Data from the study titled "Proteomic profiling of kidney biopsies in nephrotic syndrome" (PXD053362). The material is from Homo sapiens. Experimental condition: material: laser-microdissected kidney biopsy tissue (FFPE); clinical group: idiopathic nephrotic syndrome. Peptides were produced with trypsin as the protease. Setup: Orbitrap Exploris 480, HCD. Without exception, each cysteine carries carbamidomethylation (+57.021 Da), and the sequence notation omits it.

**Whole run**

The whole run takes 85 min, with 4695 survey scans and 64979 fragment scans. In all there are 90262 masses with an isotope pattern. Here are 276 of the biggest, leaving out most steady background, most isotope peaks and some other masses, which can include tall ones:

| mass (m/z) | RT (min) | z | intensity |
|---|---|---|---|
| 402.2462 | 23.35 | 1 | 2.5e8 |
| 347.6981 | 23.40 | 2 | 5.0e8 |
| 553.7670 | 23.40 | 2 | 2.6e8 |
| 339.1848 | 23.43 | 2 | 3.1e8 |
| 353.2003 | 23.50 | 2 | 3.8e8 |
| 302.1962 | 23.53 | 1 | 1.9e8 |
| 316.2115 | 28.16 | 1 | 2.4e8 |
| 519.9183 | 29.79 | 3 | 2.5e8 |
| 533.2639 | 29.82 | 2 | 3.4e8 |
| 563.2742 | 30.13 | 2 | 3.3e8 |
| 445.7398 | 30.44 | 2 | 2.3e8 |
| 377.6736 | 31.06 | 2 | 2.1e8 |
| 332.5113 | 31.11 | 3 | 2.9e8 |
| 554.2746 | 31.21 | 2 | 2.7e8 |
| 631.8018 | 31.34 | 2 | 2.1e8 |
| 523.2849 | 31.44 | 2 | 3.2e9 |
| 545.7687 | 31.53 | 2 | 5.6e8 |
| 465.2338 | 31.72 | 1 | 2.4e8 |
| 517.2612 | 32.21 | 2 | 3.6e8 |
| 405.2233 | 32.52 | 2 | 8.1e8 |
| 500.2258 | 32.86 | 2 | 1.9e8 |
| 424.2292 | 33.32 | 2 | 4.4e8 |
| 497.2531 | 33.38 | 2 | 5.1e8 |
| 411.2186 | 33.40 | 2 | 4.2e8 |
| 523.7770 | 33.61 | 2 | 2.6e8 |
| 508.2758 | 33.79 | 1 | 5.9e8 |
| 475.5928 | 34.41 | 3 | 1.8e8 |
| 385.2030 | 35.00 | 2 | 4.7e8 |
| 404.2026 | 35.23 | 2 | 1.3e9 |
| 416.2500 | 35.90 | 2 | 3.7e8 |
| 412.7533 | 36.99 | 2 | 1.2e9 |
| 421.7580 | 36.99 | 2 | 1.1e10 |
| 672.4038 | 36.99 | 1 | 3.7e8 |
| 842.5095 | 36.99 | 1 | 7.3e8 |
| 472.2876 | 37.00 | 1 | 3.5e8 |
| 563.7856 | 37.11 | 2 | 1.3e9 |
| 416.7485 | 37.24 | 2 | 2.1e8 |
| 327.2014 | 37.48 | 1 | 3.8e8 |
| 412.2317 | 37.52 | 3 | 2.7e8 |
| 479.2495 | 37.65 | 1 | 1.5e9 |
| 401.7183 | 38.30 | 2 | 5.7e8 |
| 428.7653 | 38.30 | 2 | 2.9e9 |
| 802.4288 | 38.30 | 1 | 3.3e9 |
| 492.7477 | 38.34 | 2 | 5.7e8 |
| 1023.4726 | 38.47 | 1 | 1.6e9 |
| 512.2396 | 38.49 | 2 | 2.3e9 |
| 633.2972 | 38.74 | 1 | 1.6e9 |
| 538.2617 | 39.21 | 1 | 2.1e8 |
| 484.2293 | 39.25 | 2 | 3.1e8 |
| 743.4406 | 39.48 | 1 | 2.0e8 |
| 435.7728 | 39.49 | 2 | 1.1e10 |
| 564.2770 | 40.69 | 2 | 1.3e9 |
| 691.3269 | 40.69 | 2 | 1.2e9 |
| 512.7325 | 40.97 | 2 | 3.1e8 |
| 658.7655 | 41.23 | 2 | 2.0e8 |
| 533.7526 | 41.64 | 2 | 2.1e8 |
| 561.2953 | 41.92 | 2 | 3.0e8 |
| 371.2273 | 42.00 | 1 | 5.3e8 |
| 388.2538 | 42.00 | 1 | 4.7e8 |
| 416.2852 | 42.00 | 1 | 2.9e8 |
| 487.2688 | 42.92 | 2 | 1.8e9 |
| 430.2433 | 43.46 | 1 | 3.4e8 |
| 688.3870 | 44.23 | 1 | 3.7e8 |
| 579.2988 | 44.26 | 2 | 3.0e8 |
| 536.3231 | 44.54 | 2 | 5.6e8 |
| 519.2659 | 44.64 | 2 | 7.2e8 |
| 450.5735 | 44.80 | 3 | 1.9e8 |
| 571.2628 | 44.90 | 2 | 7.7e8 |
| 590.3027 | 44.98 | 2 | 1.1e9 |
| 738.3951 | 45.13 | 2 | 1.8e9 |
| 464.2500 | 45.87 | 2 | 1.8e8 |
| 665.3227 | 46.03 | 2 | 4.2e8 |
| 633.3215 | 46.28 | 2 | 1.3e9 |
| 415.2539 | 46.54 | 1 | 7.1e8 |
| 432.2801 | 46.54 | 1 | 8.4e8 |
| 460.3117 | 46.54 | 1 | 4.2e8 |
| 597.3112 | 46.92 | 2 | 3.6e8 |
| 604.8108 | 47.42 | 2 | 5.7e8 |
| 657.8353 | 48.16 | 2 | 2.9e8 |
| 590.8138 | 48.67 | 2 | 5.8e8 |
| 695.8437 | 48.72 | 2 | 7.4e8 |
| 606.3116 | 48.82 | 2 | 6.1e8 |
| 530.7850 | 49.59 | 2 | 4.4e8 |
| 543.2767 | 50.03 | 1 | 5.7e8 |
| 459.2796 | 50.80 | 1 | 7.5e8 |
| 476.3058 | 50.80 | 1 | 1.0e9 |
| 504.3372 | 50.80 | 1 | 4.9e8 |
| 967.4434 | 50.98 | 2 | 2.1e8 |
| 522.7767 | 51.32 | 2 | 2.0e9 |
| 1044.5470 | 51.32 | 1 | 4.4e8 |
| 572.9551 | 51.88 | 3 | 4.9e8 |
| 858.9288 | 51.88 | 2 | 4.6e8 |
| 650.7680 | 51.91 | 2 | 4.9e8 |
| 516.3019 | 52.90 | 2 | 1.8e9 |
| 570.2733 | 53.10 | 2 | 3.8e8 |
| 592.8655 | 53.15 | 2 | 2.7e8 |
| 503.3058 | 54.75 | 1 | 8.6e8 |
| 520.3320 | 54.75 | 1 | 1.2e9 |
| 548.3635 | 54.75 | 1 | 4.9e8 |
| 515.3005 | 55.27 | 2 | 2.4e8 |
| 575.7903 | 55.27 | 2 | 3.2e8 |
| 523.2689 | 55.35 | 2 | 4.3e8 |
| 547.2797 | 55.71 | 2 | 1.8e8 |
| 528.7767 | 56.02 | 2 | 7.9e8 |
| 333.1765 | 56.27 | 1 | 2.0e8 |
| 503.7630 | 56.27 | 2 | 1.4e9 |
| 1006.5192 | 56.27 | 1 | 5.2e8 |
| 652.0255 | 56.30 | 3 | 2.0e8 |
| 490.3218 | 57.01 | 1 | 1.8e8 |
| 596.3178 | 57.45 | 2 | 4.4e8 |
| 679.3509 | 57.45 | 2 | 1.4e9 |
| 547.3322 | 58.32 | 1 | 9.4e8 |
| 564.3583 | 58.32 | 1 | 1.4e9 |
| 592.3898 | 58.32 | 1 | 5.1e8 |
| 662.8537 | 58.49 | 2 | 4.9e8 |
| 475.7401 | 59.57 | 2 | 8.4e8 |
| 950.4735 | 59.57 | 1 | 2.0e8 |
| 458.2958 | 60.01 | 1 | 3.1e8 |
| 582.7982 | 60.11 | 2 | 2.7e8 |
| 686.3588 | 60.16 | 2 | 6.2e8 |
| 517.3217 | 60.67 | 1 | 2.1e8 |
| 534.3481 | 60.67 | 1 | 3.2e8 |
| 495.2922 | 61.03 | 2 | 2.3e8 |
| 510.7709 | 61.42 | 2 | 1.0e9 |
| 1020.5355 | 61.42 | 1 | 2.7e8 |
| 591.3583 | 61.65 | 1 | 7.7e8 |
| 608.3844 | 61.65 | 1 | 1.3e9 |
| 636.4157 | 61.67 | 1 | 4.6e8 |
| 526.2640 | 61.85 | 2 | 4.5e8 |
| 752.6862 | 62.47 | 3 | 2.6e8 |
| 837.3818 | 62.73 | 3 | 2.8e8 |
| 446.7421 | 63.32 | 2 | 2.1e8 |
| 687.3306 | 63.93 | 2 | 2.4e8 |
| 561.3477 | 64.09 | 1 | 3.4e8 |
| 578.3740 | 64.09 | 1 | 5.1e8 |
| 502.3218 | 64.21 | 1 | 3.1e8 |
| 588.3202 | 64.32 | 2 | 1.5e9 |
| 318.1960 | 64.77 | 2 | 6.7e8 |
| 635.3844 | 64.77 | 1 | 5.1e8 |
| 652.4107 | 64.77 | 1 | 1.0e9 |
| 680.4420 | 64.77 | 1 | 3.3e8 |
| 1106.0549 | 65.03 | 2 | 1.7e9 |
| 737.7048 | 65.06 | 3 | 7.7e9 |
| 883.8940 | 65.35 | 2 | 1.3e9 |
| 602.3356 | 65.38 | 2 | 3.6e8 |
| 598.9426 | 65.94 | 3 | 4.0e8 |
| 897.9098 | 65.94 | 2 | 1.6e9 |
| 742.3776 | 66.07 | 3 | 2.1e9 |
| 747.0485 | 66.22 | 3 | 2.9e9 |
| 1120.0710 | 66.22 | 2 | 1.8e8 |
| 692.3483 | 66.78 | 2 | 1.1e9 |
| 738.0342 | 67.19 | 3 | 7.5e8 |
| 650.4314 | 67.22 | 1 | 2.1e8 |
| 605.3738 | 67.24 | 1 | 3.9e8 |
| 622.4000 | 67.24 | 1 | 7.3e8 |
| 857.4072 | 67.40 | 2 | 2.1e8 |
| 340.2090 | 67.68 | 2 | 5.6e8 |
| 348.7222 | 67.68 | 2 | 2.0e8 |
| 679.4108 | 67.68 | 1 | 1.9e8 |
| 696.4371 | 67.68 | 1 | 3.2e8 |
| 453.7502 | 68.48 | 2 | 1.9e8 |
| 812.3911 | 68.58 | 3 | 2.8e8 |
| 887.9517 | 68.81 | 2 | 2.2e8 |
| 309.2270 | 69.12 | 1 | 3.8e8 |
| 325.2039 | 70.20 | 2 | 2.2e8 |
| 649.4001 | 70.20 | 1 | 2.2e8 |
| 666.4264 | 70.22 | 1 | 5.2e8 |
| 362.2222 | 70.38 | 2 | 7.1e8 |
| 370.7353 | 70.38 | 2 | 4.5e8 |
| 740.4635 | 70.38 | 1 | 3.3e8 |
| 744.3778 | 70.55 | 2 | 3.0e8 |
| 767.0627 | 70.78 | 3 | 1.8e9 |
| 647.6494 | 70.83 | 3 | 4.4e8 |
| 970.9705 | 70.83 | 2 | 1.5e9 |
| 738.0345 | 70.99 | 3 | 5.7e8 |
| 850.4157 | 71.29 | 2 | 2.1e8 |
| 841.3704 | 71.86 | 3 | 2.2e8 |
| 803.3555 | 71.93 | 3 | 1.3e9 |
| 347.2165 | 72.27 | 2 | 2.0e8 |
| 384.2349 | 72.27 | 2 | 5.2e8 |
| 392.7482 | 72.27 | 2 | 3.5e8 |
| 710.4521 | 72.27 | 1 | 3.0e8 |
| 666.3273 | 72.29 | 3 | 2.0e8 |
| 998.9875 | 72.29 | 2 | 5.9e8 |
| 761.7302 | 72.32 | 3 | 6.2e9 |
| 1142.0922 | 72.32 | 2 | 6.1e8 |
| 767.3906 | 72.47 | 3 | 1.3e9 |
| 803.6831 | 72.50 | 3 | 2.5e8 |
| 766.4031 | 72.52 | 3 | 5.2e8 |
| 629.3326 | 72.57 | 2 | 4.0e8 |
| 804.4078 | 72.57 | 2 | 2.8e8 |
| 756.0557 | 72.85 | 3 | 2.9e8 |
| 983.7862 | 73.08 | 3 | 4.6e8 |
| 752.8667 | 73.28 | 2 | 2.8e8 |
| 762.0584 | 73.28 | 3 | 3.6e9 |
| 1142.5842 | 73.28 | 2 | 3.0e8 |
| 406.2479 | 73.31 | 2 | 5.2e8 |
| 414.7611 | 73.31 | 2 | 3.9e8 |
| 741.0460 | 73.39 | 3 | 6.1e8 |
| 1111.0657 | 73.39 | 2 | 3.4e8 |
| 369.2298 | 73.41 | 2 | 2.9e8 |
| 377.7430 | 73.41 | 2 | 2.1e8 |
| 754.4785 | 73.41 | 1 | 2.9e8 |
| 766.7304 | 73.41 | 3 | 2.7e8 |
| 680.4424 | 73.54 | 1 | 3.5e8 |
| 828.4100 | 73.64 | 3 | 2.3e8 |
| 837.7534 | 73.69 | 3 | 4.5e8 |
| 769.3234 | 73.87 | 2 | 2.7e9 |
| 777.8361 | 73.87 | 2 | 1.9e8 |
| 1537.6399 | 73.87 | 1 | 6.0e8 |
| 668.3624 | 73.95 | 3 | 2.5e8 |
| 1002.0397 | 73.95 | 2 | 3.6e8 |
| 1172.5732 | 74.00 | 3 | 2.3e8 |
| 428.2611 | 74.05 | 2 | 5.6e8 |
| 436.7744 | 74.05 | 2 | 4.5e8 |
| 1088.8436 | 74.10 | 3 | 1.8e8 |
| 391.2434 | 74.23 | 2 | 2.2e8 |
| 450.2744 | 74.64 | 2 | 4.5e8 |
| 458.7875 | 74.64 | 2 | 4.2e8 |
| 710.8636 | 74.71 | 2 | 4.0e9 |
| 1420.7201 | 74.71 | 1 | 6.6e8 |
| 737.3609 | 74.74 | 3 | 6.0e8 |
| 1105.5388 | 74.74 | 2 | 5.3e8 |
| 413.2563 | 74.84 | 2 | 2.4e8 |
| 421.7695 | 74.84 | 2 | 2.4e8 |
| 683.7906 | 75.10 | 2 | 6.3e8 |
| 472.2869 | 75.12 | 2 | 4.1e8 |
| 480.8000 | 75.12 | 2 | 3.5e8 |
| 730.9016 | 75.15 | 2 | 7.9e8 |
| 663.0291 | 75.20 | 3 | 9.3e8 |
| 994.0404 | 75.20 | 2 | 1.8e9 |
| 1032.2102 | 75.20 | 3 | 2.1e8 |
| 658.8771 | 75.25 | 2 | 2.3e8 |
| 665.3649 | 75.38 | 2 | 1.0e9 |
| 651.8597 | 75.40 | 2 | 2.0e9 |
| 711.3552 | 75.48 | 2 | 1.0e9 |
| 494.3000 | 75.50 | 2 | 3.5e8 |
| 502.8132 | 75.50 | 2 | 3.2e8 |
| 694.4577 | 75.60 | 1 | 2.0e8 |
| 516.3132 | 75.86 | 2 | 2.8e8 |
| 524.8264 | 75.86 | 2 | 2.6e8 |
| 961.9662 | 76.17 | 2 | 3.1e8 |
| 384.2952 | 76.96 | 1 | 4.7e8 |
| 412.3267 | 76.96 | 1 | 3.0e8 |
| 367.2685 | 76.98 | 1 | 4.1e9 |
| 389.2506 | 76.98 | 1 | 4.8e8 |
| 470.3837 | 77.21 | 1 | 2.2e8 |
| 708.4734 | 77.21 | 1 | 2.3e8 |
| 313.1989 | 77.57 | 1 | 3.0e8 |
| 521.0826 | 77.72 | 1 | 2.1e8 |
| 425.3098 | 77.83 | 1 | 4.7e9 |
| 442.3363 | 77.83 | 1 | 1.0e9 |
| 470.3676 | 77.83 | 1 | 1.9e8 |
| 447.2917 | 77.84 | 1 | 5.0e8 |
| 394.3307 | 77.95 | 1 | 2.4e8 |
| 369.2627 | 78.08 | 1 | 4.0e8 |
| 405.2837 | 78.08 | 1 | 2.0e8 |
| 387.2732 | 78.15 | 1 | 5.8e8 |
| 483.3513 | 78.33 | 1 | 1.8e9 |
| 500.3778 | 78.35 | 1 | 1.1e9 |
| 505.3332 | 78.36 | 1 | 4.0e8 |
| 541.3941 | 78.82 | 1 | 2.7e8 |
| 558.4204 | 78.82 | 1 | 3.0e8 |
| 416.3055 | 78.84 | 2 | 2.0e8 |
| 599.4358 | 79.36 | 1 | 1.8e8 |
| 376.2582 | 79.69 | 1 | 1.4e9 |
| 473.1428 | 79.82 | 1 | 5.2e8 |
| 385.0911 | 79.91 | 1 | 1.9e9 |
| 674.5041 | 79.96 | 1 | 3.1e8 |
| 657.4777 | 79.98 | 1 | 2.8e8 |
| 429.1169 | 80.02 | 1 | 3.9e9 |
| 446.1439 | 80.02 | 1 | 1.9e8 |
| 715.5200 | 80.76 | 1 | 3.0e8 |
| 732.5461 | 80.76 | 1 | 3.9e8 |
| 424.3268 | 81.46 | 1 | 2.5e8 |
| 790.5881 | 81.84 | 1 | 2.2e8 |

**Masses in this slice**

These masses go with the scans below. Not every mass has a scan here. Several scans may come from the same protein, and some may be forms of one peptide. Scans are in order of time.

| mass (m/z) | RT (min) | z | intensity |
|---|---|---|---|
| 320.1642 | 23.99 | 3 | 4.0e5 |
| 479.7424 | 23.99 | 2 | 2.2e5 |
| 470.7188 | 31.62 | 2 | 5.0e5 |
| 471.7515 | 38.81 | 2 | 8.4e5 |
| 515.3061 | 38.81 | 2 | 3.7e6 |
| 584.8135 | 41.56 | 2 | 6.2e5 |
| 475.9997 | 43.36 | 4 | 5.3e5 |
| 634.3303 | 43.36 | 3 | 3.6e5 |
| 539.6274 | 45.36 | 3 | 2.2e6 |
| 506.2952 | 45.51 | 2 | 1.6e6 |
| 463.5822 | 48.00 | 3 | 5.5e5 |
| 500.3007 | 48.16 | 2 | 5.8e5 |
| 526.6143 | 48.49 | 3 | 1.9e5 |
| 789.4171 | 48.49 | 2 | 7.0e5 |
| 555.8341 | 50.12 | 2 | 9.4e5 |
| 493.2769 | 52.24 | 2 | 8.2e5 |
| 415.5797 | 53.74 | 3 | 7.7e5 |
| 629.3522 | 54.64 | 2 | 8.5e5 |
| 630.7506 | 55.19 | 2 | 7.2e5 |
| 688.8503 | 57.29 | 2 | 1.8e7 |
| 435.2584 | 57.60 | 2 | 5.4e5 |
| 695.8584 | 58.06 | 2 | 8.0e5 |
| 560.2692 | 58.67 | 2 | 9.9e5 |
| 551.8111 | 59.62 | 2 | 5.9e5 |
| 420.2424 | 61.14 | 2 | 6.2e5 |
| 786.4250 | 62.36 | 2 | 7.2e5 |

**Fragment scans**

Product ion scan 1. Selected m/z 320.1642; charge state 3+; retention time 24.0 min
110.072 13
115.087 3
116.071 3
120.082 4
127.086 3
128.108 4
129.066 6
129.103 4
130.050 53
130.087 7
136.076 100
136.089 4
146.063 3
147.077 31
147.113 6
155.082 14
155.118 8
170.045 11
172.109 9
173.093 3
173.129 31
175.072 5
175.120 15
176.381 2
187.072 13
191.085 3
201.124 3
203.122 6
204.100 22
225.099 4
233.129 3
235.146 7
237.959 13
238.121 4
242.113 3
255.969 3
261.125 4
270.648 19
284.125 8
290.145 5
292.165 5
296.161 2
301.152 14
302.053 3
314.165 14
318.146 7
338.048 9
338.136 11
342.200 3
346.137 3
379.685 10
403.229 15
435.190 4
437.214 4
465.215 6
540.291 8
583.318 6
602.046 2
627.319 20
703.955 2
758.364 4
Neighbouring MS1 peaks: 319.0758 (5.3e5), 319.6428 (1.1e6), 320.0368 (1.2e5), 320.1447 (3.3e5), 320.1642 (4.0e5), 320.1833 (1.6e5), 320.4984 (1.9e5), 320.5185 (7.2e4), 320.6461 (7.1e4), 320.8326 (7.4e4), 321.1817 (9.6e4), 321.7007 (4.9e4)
Best match: TVMSHLDR
Confidence in the match: 99%
From: N-acetyltaurine hydrolase (PTER, Q96BW5)
Fragment matches:
110.072	immonium H
173.129	a2
175.120	y1
201.124	b2
270.648	y4^2
290.145	y2
314.165	y5^2
318.146	internal-VMS
379.685	y6^2
403.229	y3
540.291	y4
627.319	y5
758.364	y6

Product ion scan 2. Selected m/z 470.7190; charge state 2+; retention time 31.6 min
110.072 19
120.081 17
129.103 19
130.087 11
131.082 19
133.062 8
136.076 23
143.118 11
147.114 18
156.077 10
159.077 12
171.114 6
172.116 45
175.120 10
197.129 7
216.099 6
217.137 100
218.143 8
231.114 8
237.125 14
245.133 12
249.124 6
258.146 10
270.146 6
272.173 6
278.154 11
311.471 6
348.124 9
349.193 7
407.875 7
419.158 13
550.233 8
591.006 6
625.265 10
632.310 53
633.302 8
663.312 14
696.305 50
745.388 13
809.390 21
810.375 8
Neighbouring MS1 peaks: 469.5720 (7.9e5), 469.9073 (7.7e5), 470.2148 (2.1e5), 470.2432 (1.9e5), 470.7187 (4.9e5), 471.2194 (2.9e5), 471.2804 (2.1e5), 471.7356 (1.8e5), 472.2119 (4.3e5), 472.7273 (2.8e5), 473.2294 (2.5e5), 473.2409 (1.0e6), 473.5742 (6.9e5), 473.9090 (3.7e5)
Best match: MLAEM(+15.99)AMK
Confidence in the match: 99%
From: Medium-chain specific acyl-CoA dehydrogenase, mitochondrial (ACADM, P11310)
Fragment matches:
129.103	y1-H2O
130.087	y1-NH3
147.114	y1
217.137	a2
218.143	a2 iso1
245.133	b2
278.154	y2
348.124	internal-AEM(+15.99)
349.193	y3
419.158	internal-AEM(+15.99)A
625.265	y5
632.310	y6-CH4SO
696.305	y6
745.388	y7-CH4SO
809.390	y7

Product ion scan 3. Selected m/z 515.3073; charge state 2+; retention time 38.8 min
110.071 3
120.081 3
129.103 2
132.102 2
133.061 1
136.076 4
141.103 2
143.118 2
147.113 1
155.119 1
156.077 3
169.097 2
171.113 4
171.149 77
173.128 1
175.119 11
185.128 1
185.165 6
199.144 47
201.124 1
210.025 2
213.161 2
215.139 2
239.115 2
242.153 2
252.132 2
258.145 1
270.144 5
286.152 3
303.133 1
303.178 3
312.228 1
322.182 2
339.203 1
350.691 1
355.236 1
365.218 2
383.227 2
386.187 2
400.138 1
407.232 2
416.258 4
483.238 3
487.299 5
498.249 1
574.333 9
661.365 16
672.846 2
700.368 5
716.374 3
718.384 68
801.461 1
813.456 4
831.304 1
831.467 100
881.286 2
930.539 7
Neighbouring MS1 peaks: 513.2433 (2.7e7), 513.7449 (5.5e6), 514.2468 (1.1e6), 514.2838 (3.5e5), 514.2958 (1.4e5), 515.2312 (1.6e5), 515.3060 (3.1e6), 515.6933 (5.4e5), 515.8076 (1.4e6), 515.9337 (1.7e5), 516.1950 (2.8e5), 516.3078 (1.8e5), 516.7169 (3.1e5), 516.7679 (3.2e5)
Best match: VVLGSSALQR
Confidence in the match: 99%
From: NADH-ubiquinone oxidoreductase 75 kDa subunit, mitochondrial (NDUFS1, P28331)
Fragment matches:
143.118	internal-LG-CO
171.113	internal-LG
171.149	a2
175.119	y1
185.128	internal-AL
185.165	internal-VL-CO
199.144	b2
213.161	internal-VL
258.145	internal-LGS
286.152	y2-NH3
303.178	y2
312.228	b3
322.182	y6-H2O^2
350.691	y7-H2O^2
407.232	y8-H2O^2
416.258	y3
487.299	y4
574.333	y5
661.365	y6
700.368	y7-H2O
718.384	y7
813.456	y8-H2O
831.467	y8
930.539	y9

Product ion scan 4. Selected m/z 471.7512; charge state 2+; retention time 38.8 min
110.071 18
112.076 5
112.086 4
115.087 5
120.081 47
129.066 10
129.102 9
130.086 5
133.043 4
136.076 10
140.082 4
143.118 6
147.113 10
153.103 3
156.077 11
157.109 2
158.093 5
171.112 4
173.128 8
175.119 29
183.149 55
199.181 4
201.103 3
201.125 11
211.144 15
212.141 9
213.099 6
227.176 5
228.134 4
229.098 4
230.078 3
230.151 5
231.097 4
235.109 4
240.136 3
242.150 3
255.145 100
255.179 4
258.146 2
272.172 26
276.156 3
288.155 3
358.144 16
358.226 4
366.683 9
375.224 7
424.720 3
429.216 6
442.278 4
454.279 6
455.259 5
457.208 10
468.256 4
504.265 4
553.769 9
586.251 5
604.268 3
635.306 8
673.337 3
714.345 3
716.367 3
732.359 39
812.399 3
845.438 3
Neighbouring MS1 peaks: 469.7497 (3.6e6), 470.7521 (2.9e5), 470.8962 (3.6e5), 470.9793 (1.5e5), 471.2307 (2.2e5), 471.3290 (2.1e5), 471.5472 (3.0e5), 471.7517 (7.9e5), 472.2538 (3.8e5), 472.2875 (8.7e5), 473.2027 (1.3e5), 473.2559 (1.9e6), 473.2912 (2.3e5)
Best match: PLPMEVEK
Confidence in the match: 99%
From: Hepatoma-derived growth factor (HDGF, P51858)
Fragment matches:
129.102	y1-H2O
130.086	y1-NH3
147.113	y1
183.149	a2
211.144	b2
258.146	y2-H2O
276.156	y2
358.144	internal-PME
366.683	y6^2
375.224	y3
457.208	internal-PMEV
504.265	y4
586.251	internal-PMEVE
635.306	y5
714.345	y6-H2O
732.359	y6
845.438	y7

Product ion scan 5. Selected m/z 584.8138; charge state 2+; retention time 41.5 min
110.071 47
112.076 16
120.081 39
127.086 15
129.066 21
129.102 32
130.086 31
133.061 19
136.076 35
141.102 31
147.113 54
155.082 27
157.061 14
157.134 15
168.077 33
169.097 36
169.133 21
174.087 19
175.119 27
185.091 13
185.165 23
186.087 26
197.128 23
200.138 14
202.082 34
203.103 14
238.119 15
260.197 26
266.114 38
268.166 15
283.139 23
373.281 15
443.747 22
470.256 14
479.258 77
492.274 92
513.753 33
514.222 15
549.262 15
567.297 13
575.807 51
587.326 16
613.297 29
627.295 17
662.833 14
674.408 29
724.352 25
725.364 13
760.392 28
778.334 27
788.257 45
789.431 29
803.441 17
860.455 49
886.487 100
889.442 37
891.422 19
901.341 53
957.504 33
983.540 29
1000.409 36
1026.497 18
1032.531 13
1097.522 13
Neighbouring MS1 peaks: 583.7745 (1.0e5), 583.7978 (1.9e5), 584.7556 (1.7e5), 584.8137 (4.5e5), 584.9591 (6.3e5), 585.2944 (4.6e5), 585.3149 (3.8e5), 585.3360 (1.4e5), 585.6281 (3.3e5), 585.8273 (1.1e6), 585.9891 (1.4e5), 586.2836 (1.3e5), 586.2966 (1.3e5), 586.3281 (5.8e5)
Best match: QGPPDTAEIIK
Confidence in the match: 99%
From: Alpha-ketoglutarate dehydrogenase component 4 (KGD4, P82909)
Fragment matches:
129.102	y1-H2O
130.086	y1-NH3
147.113	y1
168.077	b2-H2O
186.087	b2
260.197	y2
266.114	b3-NH3
283.139	b3
373.281	y3
443.747	y8^2
492.274	y9^2
575.807	prec-H2O^2
627.295	internal-PDTAEI
674.408	y6
778.334	b8-H2O
789.431	y7
886.487	y8
891.422	b9-H2O
983.540	y9

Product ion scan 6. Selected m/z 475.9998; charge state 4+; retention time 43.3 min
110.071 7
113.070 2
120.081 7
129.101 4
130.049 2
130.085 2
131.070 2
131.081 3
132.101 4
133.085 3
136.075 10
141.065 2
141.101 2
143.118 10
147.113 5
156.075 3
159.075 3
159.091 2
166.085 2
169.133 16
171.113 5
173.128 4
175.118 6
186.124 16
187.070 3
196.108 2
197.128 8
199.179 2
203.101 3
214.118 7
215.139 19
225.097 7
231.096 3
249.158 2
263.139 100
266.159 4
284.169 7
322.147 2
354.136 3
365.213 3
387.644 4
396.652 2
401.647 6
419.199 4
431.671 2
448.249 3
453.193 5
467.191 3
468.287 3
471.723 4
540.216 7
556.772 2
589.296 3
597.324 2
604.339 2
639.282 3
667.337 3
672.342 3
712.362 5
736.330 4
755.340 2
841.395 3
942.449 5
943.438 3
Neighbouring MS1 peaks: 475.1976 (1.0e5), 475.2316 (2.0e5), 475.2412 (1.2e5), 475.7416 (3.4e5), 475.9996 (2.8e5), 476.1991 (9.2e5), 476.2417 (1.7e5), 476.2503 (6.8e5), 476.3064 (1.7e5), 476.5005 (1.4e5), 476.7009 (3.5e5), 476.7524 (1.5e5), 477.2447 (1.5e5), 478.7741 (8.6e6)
Best match: SHPPIGTVGLTEDEAIHK
Confidence in the match: 99%
From: Glutathione reductase, mitochondrial (GSR, P00390)
Fragment matches:
110.071	immonium H
129.101	y1-H2O
130.085	y1-NH3
147.113	y1
225.097	b2
266.159	y2-H2O
284.169	y2
322.147	b3
419.199	b4
468.287	y4
471.723	y8^2
556.772	y10^2
589.296	b6
597.324	y5
672.342	b7-H2O
712.362	y6
841.395	y7
942.449	y8

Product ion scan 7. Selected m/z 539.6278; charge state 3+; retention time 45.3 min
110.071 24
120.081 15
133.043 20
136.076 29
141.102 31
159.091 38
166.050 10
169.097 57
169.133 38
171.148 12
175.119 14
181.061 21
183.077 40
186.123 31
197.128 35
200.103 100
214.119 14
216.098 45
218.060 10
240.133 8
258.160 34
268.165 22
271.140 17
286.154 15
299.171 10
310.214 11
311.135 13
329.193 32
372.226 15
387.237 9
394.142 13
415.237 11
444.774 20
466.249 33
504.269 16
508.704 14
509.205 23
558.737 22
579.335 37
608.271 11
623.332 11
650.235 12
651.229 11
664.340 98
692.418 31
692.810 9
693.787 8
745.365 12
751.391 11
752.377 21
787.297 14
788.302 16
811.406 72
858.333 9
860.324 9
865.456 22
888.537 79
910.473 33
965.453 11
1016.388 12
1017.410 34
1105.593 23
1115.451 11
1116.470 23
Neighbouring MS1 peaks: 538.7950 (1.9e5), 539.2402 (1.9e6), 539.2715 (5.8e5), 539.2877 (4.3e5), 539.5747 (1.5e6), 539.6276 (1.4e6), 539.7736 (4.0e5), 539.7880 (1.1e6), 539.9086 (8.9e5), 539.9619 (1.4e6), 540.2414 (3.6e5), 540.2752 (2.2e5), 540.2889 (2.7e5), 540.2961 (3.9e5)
Best match: AQAQLGCPVIIHPGR
Confidence in the match: 99%
From: N-acetyltaurine hydrolase (PTER, Q96BW5)
Fragment matches:
110.071	immonium H
133.043	immonium C(cam)
175.119	y1
183.077	b2-NH3
200.103	b2
271.140	b3
299.171	internal-QLG
310.214	internal-PVI
329.193	y3
444.774	y8^2
466.249	y4
579.335	y5
692.418	y6
888.537	y8
1105.593	y10

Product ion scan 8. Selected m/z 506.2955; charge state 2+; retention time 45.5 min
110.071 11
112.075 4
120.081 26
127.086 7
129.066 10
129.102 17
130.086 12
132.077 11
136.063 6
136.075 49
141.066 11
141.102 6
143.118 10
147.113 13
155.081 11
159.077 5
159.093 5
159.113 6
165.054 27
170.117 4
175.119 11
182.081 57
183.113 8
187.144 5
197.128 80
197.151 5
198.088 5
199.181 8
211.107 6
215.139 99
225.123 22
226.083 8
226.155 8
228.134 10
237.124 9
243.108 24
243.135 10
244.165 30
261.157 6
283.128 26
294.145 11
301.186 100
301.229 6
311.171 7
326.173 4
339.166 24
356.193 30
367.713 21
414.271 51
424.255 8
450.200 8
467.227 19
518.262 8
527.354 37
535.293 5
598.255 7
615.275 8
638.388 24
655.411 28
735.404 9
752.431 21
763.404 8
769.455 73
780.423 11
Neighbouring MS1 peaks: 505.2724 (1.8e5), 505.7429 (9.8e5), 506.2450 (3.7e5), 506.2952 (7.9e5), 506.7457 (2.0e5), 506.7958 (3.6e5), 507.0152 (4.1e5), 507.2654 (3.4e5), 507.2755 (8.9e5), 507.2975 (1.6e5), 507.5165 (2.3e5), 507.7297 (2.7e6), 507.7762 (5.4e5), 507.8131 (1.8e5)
Best match: ELNQLLGPK
Confidence in the match: 99%
From: N-acyl-aromatic-L-amino acid amidohydrolase (carboxylate-forming) (ACY3, Q96HD9)
Fragment matches:
127.086	internal-GP-CO
129.102	y1-H2O
130.086	y1-NH3
147.113	y1
155.081	internal-GP
215.139	a2
225.123	b2-H2O
226.155	y2-H2O
228.134	internal-LN
243.108	internal-NQ
243.135	b2
244.165	y2
301.186	y3
339.166	b3-H2O
356.193	internal-LNQ
414.271	y4
467.227	b4-H2O
527.354	y5
638.388	y6-NH3
655.411	y6
752.431	y7-NH3
769.455	y7

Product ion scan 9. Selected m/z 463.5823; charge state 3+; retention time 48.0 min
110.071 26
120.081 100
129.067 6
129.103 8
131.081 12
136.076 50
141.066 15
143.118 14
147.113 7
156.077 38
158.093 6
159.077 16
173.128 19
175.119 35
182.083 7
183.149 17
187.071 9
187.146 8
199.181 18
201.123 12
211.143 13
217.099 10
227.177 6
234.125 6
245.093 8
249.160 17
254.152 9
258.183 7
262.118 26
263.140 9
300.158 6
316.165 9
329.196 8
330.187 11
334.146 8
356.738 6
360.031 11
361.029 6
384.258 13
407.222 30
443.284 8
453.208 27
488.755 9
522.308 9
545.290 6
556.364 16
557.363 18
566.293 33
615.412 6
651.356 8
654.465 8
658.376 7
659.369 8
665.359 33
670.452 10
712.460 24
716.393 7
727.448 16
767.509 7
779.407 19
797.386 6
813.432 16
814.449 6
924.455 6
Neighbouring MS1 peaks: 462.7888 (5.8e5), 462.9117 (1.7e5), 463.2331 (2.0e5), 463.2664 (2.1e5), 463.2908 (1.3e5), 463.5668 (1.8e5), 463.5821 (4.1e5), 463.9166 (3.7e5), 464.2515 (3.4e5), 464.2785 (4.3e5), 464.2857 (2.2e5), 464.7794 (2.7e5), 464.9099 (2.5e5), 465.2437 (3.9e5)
Best match: ADIIYPGHGPVIH
Confidence in the match: 99%
From: Endoribonuclease LACTB2 (LACTB2, Q53H82)
Fragment matches:
110.071	immonium H
136.076	immonium Y
156.077	y1
159.077	a2
187.071	b2
254.152	internal-GPV
300.158	b3
330.187	y6^2
407.222	y8^2
488.755	y9^2
522.308	y5
545.290	y10^2
659.369	y6
716.393	y7
813.432	y8
924.455	b9

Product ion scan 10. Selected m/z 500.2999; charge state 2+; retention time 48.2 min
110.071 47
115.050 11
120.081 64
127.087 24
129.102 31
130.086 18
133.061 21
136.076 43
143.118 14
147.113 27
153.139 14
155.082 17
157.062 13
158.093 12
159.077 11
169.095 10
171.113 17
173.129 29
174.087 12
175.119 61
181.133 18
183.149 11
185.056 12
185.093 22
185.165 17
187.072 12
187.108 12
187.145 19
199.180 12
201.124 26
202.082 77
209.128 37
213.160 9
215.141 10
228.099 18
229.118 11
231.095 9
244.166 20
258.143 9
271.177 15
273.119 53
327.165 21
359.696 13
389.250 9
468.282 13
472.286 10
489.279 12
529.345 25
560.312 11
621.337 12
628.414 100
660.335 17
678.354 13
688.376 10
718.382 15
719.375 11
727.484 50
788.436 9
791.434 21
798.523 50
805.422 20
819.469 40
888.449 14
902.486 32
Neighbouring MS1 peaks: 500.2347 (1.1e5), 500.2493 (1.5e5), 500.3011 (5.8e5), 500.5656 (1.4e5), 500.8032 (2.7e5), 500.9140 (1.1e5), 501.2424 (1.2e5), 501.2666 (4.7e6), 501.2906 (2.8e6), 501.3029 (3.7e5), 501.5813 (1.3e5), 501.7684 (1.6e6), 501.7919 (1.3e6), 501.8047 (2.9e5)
Best match: SNAVVQILR
Confidence in the match: 99%
From: Glutaredoxin-related protein 5, mitochondrial (GLRX5, Q86SX6)
Fragment matches:
158.093	y1-NH3
174.087	a2
175.119	y1
185.056	b2-NH3
202.082	b2
271.177	y2-NH3
273.119	b3
529.345	y4
628.414	y5
727.484	y6
798.523	y7

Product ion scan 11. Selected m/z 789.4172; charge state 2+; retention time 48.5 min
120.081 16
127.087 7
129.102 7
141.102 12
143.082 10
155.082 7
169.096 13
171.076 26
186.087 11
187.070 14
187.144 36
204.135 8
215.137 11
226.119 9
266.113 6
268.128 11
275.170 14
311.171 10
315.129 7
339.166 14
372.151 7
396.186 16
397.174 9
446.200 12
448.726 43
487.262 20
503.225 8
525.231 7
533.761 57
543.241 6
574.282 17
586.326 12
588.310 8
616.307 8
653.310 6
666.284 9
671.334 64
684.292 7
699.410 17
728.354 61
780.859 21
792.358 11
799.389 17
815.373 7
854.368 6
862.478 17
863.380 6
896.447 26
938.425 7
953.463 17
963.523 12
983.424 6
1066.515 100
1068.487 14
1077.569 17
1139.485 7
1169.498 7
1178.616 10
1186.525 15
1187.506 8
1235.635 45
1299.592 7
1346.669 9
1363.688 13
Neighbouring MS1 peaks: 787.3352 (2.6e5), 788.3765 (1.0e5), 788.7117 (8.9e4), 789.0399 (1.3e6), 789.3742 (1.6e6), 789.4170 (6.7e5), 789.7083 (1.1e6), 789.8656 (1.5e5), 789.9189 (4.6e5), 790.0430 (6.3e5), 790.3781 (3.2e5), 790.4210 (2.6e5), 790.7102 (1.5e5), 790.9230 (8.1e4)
Best match: TLQGTNTYLVGTGPR
Confidence in the match: 99%
From: Endoribonuclease LACTB2 (LACTB2, Q53H82)
Fragment matches:
187.144	a2
215.137	b2
487.262	y5
586.326	y6
699.410	y7
862.478	y8
963.523	y9
1077.569	y10
1178.616	y11
1235.635	y12
1346.669	y13-NH3
1363.688	y13

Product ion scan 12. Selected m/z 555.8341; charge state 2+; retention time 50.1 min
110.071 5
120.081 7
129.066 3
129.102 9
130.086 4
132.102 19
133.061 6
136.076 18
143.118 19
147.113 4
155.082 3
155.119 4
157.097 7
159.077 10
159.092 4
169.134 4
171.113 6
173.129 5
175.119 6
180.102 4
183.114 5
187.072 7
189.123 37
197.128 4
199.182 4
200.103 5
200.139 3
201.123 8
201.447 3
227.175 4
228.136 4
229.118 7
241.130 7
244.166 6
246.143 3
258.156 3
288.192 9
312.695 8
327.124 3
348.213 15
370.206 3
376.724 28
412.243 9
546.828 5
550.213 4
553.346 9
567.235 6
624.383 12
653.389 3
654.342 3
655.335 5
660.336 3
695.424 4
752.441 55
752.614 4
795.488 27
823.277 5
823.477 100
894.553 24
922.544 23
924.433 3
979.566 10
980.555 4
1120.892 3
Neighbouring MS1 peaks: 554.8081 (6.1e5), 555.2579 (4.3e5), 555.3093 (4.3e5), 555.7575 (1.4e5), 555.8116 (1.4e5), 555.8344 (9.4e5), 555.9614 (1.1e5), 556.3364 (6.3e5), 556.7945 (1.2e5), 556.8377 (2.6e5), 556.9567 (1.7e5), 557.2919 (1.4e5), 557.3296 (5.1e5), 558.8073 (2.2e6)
Best match: TRPVVAAGAVGL
Confidence in the match: 99%
From: Medium-chain specific acyl-CoA dehydrogenase, mitochondrial (ACADM, P11310)
Fragment matches:
129.066	internal-AG
129.102	internal-VG-CO
132.102	y1
157.097	internal-VG
169.134	internal-PV-CO
171.113	y2-H2O
189.123	y2
197.128	internal-PV
200.103	internal-AAG
228.136	internal-GAV
241.130	b2-NH3
258.156	b2
288.192	y3
312.695	b6^2
348.213	b7^2
376.724	b8^2
412.243	b9^2
546.828	prec-H2O^2
553.346	b5
624.383	b6
695.424	b7
752.441	b8
795.488	a9
823.477	b9
894.553	a10
922.544	b10
979.566	b11

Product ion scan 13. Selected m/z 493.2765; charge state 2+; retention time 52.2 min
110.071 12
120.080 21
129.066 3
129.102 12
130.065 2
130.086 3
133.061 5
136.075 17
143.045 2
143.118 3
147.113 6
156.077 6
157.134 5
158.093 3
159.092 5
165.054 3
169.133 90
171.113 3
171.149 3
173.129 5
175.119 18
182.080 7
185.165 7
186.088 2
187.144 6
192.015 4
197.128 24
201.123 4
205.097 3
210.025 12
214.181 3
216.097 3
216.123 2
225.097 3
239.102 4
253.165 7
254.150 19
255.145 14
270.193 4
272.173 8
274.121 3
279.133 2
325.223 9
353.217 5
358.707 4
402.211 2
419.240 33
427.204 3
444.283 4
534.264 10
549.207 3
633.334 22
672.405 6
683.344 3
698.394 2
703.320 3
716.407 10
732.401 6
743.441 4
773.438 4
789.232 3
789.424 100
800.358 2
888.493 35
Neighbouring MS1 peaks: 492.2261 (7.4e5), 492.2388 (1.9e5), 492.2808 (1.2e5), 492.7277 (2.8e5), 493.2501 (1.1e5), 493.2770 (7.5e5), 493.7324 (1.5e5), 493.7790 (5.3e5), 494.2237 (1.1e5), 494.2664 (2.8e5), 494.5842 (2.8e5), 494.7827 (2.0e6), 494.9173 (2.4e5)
Best match: PVGVVDFPR
Confidence in the match: 99%
From: N-acyl-aromatic-L-amino acid amidohydrolase (carboxylate-forming) (ACY3, Q96HD9)
Fragment matches:
120.080	immonium F
158.093	y1-NH3
169.133	a2
175.119	y1
197.128	b2
254.150	b3
255.145	y2-NH3
272.173	y2
325.223	a4
353.217	b4
402.211	y3-NH3
419.240	y3
534.264	y4
633.334	y5
732.401	y6
789.424	y7
888.493	y8

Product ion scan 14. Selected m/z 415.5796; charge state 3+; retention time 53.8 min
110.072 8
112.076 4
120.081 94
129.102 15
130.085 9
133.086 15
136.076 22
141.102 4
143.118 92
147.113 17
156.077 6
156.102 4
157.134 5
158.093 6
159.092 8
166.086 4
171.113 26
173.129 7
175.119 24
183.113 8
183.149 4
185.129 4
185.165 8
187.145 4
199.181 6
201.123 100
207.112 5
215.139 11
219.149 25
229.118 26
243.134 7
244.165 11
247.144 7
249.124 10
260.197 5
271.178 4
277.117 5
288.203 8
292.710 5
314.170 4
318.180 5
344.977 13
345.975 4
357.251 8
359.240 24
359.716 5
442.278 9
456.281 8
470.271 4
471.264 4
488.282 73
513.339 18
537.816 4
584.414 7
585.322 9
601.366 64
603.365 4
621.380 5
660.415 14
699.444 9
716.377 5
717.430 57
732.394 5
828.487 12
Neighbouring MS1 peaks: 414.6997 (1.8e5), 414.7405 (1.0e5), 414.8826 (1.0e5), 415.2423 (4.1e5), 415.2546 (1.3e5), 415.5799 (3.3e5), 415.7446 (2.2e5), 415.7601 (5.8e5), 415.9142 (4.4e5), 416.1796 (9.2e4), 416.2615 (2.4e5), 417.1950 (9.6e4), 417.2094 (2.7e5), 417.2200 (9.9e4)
Best match: GIVFEDVK(+14.02)VPK
Confidence in the match: 60%
Lower-ranked matches: other (40%)
From: Medium-chain specific acyl-CoA dehydrogenase, mitochondrial (ACADM, P11310), if the peptide is right
Fragment matches:
120.081	immonium F
129.102	y1-H2O
130.085	y1-NH3
143.118	a2
147.113	y1
171.113	b2
244.165	y2
292.710	y5^2
456.281	internal-DVK(+14.02)V
488.282	y8^2
537.816	y9^2
584.414	y5
699.444	y6
828.487	y7

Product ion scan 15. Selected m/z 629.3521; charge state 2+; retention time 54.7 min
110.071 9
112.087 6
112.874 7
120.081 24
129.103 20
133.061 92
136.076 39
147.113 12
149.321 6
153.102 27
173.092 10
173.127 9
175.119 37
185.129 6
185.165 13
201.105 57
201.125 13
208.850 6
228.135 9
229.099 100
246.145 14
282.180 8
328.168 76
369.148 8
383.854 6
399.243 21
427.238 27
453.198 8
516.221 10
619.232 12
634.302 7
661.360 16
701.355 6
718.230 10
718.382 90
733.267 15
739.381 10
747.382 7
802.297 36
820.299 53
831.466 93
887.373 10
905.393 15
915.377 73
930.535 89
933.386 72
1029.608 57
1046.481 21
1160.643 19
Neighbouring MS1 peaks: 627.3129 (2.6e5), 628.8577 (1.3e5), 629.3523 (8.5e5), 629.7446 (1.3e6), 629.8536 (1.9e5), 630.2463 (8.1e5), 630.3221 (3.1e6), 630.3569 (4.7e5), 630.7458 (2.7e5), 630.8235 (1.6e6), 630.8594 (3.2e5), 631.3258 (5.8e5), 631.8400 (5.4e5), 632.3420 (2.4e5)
Against scan 3, the neutral mass is about 228.09 Da heavier. Recurring here: scan 3's y1, y6, y7, y8 and y9. Moved by the same mass: scan 3's b2 to 427.238 (b4 here).
Best match: PMVVLGSSALQR
Confidence in the match: 99%
From: NADH-ubiquinone oxidoreductase 75 kDa subunit, mitochondrial (NDUFS1, P28331)
Fragment matches:
112.087	immonium R-NH3
175.119	y1
185.129	internal-AL
201.105	a2
229.099	b2
328.168	b3
399.243	a4
427.238	b4
661.360	y6
701.355	y7-NH3
718.382	y7
831.466	y8
930.535	y9
1029.608	y10
1160.643	y11

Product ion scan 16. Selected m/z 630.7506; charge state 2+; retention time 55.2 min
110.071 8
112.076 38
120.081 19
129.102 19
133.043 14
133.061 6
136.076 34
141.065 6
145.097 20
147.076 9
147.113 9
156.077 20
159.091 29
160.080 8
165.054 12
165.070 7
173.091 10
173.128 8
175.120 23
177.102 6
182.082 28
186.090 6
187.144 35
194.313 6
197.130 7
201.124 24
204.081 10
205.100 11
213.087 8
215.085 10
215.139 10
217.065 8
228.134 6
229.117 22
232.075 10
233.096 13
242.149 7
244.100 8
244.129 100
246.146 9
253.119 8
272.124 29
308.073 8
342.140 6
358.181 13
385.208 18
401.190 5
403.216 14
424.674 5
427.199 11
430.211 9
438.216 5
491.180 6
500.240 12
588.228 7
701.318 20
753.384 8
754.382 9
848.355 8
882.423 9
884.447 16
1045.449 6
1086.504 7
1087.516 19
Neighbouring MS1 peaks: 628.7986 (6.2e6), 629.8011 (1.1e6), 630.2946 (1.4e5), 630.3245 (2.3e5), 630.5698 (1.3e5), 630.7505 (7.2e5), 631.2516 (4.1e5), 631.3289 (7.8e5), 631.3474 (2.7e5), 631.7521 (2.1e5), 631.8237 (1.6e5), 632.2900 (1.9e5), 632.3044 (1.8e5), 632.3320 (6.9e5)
Best match: MTEEPLM(+15.99)CAY
Confidence in the match: 95%
From: Medium-chain specific acyl-CoA dehydrogenase, mitochondrial (ACADM, P11310)
Fragment matches:
133.043	immonium C(cam)
136.076	immonium Y
182.082	y1
205.100	a2
215.085	b2-H2O
233.096	b2
253.119	y2
491.180	b4
701.318	b6
848.355	b7

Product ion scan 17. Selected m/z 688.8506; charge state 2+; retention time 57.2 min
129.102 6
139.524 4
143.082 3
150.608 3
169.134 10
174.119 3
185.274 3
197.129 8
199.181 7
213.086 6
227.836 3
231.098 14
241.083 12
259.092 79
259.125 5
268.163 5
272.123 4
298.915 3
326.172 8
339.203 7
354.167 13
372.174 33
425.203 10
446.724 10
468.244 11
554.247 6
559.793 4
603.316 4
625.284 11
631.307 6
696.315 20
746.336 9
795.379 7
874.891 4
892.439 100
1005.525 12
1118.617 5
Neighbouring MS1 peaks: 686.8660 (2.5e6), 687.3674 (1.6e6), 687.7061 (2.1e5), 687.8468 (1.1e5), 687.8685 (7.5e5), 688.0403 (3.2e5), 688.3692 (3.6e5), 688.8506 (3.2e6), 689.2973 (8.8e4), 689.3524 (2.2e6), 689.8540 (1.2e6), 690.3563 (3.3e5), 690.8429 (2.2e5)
Best match: EEIIPVAAEYDK
Confidence in the match: 99%
From: Medium-chain specific acyl-CoA dehydrogenase, mitochondrial (ACADM, P11310)
Fragment matches:
129.102	y1-H2O
143.082	internal-AA
169.134	internal-PV-CO
197.129	internal-PV
231.098	a2
241.083	b2-H2O
259.092	b2
268.163	internal-PVA
272.123	internal-AAE
339.203	internal-PVAA
354.167	b3-H2O
372.174	b3
425.203	y3
446.724	y8^2
468.244	internal-PVAAE
554.247	y4
625.284	y5
631.307	internal-PVAAEY
696.315	y6
795.379	y7
892.439	y8
1005.525	y9
1118.617	y10

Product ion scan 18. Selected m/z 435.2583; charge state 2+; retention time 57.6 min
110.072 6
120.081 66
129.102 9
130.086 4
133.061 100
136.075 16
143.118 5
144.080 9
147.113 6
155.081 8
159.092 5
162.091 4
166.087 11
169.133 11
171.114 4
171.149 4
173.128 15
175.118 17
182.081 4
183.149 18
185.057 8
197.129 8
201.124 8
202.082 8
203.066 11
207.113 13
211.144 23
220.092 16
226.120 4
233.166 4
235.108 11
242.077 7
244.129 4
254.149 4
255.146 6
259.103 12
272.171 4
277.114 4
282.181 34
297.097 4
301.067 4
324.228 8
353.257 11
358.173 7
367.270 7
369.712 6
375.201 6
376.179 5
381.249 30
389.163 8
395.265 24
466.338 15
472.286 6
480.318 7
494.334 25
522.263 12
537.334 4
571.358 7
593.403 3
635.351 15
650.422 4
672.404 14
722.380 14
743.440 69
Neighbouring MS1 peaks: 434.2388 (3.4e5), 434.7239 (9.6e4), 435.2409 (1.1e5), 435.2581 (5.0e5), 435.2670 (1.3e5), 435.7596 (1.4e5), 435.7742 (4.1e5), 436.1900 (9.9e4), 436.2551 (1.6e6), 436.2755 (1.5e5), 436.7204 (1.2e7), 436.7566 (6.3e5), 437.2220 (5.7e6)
Best match: LPLAVVGSN
Confidence in the match: 99%
From: Septin-7 (SEPTIN7, Q16181)
Fragment matches:
133.061	y1
183.149	a2
202.082	y2-H2O
203.066	y2-NH3
211.144	b2
220.092	y2
226.120	internal-VGS-H2O
244.129	internal-VGS
259.103	y3-H2O
277.114	y3
282.181	internal-PLA
324.228	b3
358.173	y4-H2O
367.270	a4
376.179	y4
381.249	internal-PLAV
395.265	b4
466.338	a5
480.318	internal-PLAVV
494.334	b5
593.403	b6
650.422	b7

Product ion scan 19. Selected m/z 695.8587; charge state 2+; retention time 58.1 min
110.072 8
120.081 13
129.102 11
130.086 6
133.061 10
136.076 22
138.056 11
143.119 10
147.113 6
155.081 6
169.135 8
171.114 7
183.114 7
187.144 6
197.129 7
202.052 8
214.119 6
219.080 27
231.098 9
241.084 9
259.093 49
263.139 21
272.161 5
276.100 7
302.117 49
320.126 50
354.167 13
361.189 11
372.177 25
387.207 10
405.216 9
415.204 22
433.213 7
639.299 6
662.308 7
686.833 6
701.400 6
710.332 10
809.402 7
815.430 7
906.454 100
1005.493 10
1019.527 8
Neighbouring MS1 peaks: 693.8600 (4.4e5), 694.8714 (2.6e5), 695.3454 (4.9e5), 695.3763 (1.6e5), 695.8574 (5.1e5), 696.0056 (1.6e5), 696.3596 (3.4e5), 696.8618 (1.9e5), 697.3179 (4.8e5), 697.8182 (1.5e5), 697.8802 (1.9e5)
Best match: EEIIPVAAE(+14.02)YDK
Confidence in the match: 50%
Lower-ranked matches: EEIIPVAAEYD(+14.02)K (40%); other (10%)
The doubt is over which residue is modified.
From: Medium-chain specific acyl-CoA dehydrogenase, mitochondrial (ACADM, P11310)
Fragment matches, taking the likeliest candidate:
129.102	y1-H2O
130.086	y1-NH3
136.076	immonium Y
143.119	internal-VA-CO
147.113	y1
169.135	internal-PV-CO
171.114	internal-VA
197.129	internal-PV
231.098	a2
241.084	b2-H2O
259.093	b2
354.167	b3-H2O
372.177	b3
639.299	y5
710.332	y6
809.402	y7
906.454	y8
1019.527	y9

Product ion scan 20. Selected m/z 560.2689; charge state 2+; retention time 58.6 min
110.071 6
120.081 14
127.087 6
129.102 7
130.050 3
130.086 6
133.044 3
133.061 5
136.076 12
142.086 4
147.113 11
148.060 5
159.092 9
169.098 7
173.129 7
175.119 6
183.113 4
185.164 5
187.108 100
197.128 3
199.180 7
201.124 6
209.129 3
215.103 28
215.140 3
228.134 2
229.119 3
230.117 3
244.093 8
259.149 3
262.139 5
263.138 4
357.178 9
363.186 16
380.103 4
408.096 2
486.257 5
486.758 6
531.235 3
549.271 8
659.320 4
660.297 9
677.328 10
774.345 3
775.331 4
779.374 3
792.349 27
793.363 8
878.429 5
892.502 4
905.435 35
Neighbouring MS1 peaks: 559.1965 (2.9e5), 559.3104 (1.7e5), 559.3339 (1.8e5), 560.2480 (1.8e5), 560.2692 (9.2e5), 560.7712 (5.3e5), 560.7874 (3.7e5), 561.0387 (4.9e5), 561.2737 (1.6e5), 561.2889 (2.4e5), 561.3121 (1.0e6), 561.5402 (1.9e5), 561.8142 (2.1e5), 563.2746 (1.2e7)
Best match: DVLDQWTDK
Confidence in the match: 99%
From: Acyl-coenzyme A synthetase ACSM3, mitochondrial (ACSM3, Q53FZ2)
Fragment matches:
129.102	y1-H2O
130.086	y1-NH3
147.113	y1
159.092	immonium W
187.108	a2
201.124	internal-LD-CO
215.103	b2
229.119	internal-LD
244.093	internal-DQ
262.139	y2
357.178	internal-LDQ
363.186	y3
549.271	y4
659.320	y5-H2O
660.297	y5-NH3
677.328	y5
774.345	y6-H2O
775.331	y6-NH3
792.349	y6
905.435	y7

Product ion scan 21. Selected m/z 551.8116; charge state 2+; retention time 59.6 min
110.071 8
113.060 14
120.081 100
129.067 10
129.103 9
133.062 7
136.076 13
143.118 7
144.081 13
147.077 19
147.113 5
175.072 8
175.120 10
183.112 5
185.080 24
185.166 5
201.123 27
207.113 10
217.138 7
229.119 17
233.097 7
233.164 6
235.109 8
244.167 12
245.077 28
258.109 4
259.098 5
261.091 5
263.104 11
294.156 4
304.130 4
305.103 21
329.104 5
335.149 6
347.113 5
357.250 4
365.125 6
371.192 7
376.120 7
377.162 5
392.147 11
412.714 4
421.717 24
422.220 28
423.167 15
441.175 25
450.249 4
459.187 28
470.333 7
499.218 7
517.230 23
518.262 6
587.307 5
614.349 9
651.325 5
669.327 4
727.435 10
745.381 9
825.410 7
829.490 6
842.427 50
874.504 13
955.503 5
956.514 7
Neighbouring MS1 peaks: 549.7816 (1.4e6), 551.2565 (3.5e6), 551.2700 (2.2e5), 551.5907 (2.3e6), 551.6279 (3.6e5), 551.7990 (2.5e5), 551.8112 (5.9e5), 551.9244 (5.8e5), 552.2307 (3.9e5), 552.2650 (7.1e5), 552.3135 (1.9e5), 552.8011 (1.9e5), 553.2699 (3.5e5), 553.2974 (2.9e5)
Best match: VEFIQELPK
Confidence in the match: 99%
From: Acyl-coenzyme A synthetase ACSM3, mitochondrial (ACSM3, Q53FZ2)
Fragment matches:
120.081	immonium F
129.103	y1-H2O
147.113	y1
201.123	a2
229.119	b2
244.167	y2
357.250	y3
371.192	internal-IQE
518.262	internal-EFIQ
614.349	y5
727.435	y6
842.427	b7-NH3
874.504	y7
956.514	b8

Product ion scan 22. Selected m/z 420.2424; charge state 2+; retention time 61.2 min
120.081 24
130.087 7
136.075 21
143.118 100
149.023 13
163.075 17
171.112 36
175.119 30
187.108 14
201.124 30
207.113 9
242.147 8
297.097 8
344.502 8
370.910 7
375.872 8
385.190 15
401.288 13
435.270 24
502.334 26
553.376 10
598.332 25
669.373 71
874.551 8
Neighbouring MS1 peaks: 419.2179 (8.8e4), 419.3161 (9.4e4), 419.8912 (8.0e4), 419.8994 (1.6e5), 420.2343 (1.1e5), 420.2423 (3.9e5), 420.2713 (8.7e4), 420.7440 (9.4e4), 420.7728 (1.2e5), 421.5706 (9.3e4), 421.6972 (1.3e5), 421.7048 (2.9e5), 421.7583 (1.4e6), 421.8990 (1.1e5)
Best match: GLAYLFR
Confidence in the match: 95%
From: Leucine-rich PPR motif-containing protein, mitochondrial (LRPPRC, P42704)
Fragment matches:
120.081	immonium F
136.075	immonium Y
143.118	a2
171.112	b2
175.119	y1
242.147	b3
435.270	y3
598.332	y4
669.373	y5

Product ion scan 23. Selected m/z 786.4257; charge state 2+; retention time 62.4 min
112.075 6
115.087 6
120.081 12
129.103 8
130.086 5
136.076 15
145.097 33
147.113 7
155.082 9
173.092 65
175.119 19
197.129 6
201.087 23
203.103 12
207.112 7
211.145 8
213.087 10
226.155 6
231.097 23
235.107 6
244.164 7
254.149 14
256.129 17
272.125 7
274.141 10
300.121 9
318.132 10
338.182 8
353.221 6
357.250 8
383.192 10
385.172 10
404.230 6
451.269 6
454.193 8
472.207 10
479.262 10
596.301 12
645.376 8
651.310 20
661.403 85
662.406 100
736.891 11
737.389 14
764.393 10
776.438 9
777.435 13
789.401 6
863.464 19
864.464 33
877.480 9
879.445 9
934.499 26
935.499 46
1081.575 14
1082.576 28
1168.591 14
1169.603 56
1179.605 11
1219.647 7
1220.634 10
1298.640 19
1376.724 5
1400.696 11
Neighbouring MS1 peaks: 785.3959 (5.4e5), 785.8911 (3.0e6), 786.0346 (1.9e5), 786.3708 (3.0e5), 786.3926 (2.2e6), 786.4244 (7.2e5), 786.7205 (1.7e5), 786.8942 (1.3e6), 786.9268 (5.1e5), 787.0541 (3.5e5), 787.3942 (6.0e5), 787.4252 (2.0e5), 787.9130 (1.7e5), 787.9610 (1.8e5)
Best match: VPK(+27.99)ENVLIGDGAGFK
Confidence in the match: 40%
Lower-ranked matches: other (60%)
From: Medium-chain specific acyl-CoA dehydrogenase, mitochondrial (ACADM, P11310), if the peptide is right
Fragment matches:
120.081	immonium F
129.103	y1-H2O
130.086	y1-NH3
147.113	y1
197.129	b2
353.221	b3
404.230	y4-H2O
479.262	y5
596.301	b5
651.310	y7
736.891	y14^2
737.389	y14^2 iso1
764.393	y8
877.480	y9
1219.647	y12

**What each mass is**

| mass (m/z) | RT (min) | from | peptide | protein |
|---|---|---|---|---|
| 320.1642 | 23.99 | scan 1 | TVMSHLDR | PTER |
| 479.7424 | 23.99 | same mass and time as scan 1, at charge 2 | TVMSHLDR | PTER |
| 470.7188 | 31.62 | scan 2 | MLAEM(+15.99)AMK | ACADM |
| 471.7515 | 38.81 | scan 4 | PLPMEVEK | HDGF |
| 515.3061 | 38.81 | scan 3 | VVLGSSALQR | NDUFS1 |
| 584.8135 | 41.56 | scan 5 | QGPPDTAEIIK | KGD4 |
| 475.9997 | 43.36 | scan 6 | SHPPIGTVGLTEDEAIHK | GSR |
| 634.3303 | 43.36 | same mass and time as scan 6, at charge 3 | SHPPIGTVGLTEDEAIHK | GSR |
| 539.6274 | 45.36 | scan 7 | AQAQLGCPVIIHPGR | PTER |
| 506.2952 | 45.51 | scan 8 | ELNQLLGPK | ACY3 |
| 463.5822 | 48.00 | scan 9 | ADIIYPGHGPVIH | LACTB2 |
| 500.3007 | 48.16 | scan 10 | SNAVVQILR | GLRX5 |
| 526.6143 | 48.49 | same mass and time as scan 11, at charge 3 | TLQGTNTYLVGTGPR | LACTB2 |
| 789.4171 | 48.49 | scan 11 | TLQGTNTYLVGTGPR | LACTB2 |
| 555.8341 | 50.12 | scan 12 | TRPVVAAGAVGL | ACADM |
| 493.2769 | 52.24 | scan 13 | PVGVVDFPR | ACY3 |
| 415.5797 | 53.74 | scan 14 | GIVFEDVK(+14.02)VPK (uncertain) | ACADM, if the peptide is right |
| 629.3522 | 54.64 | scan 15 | PMVVLGSSALQR | NDUFS1 |
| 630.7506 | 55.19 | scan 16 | MTEEPLM(+15.99)CAY | ACADM |
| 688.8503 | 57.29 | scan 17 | EEIIPVAAEYDK | ACADM |
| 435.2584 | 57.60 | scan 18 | LPLAVVGSN | SEPTIN7 |
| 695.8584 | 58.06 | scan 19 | EEIIPVAAE(+14.02)YDK (site uncertain) | ACADM |
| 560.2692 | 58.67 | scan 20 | DVLDQWTDK | ACSM3 |
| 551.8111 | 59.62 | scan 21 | VEFIQELPK | ACSM3 |
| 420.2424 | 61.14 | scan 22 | GLAYLFR | LRPPRC |
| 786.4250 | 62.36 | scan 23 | VPK(+27.99)ENVLIGDGAGFK (only a guess) | ACADM, if the peptide is right |

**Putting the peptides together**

- Scans 1 and 7: 2 peptides of N-acetyltaurine hydrolase (PTER, Q96BW5). These scans cover residues 190-204 and 226-233 of its 349 residues.
- Scans 2, 12, 16, 17 and 19: 4 peptides of Medium-chain specific acyl-CoA dehydrogenase, mitochondrial (ACADM, P11310). These scans cover residues 58-69, 149-158, 280-291 and 322-329 of its 421 residues. Scans 14 and 23 may belong here too.
- Scans 3 and 15: 2 peptides of NADH-ubiquinone oxidoreductase 75 kDa subunit, mitochondrial (NDUFS1, P28331). These scans cover residues 472-483 of its 727 residues.
- Scans 8 and 13: 2 peptides of N-acyl-aromatic-L-amino acid amidohydrolase (carboxylate-forming) (ACY3, Q96HD9). These scans cover residues 95-103 and 225-233 of its 319 residues.
- Scans 9 and 11: 2 peptides of Endoribonuclease LACTB2 (LACTB2, Q53H82). These scans cover residues 27-41 and 192-204 of its 288 residues.
- Scans 20 and 21: 2 peptides of Acyl-coenzyme A synthetase ACSM3, mitochondrial (ACSM3, Q53FZ2). These scans cover residues 63-71 and 559-567 of its 586 residues.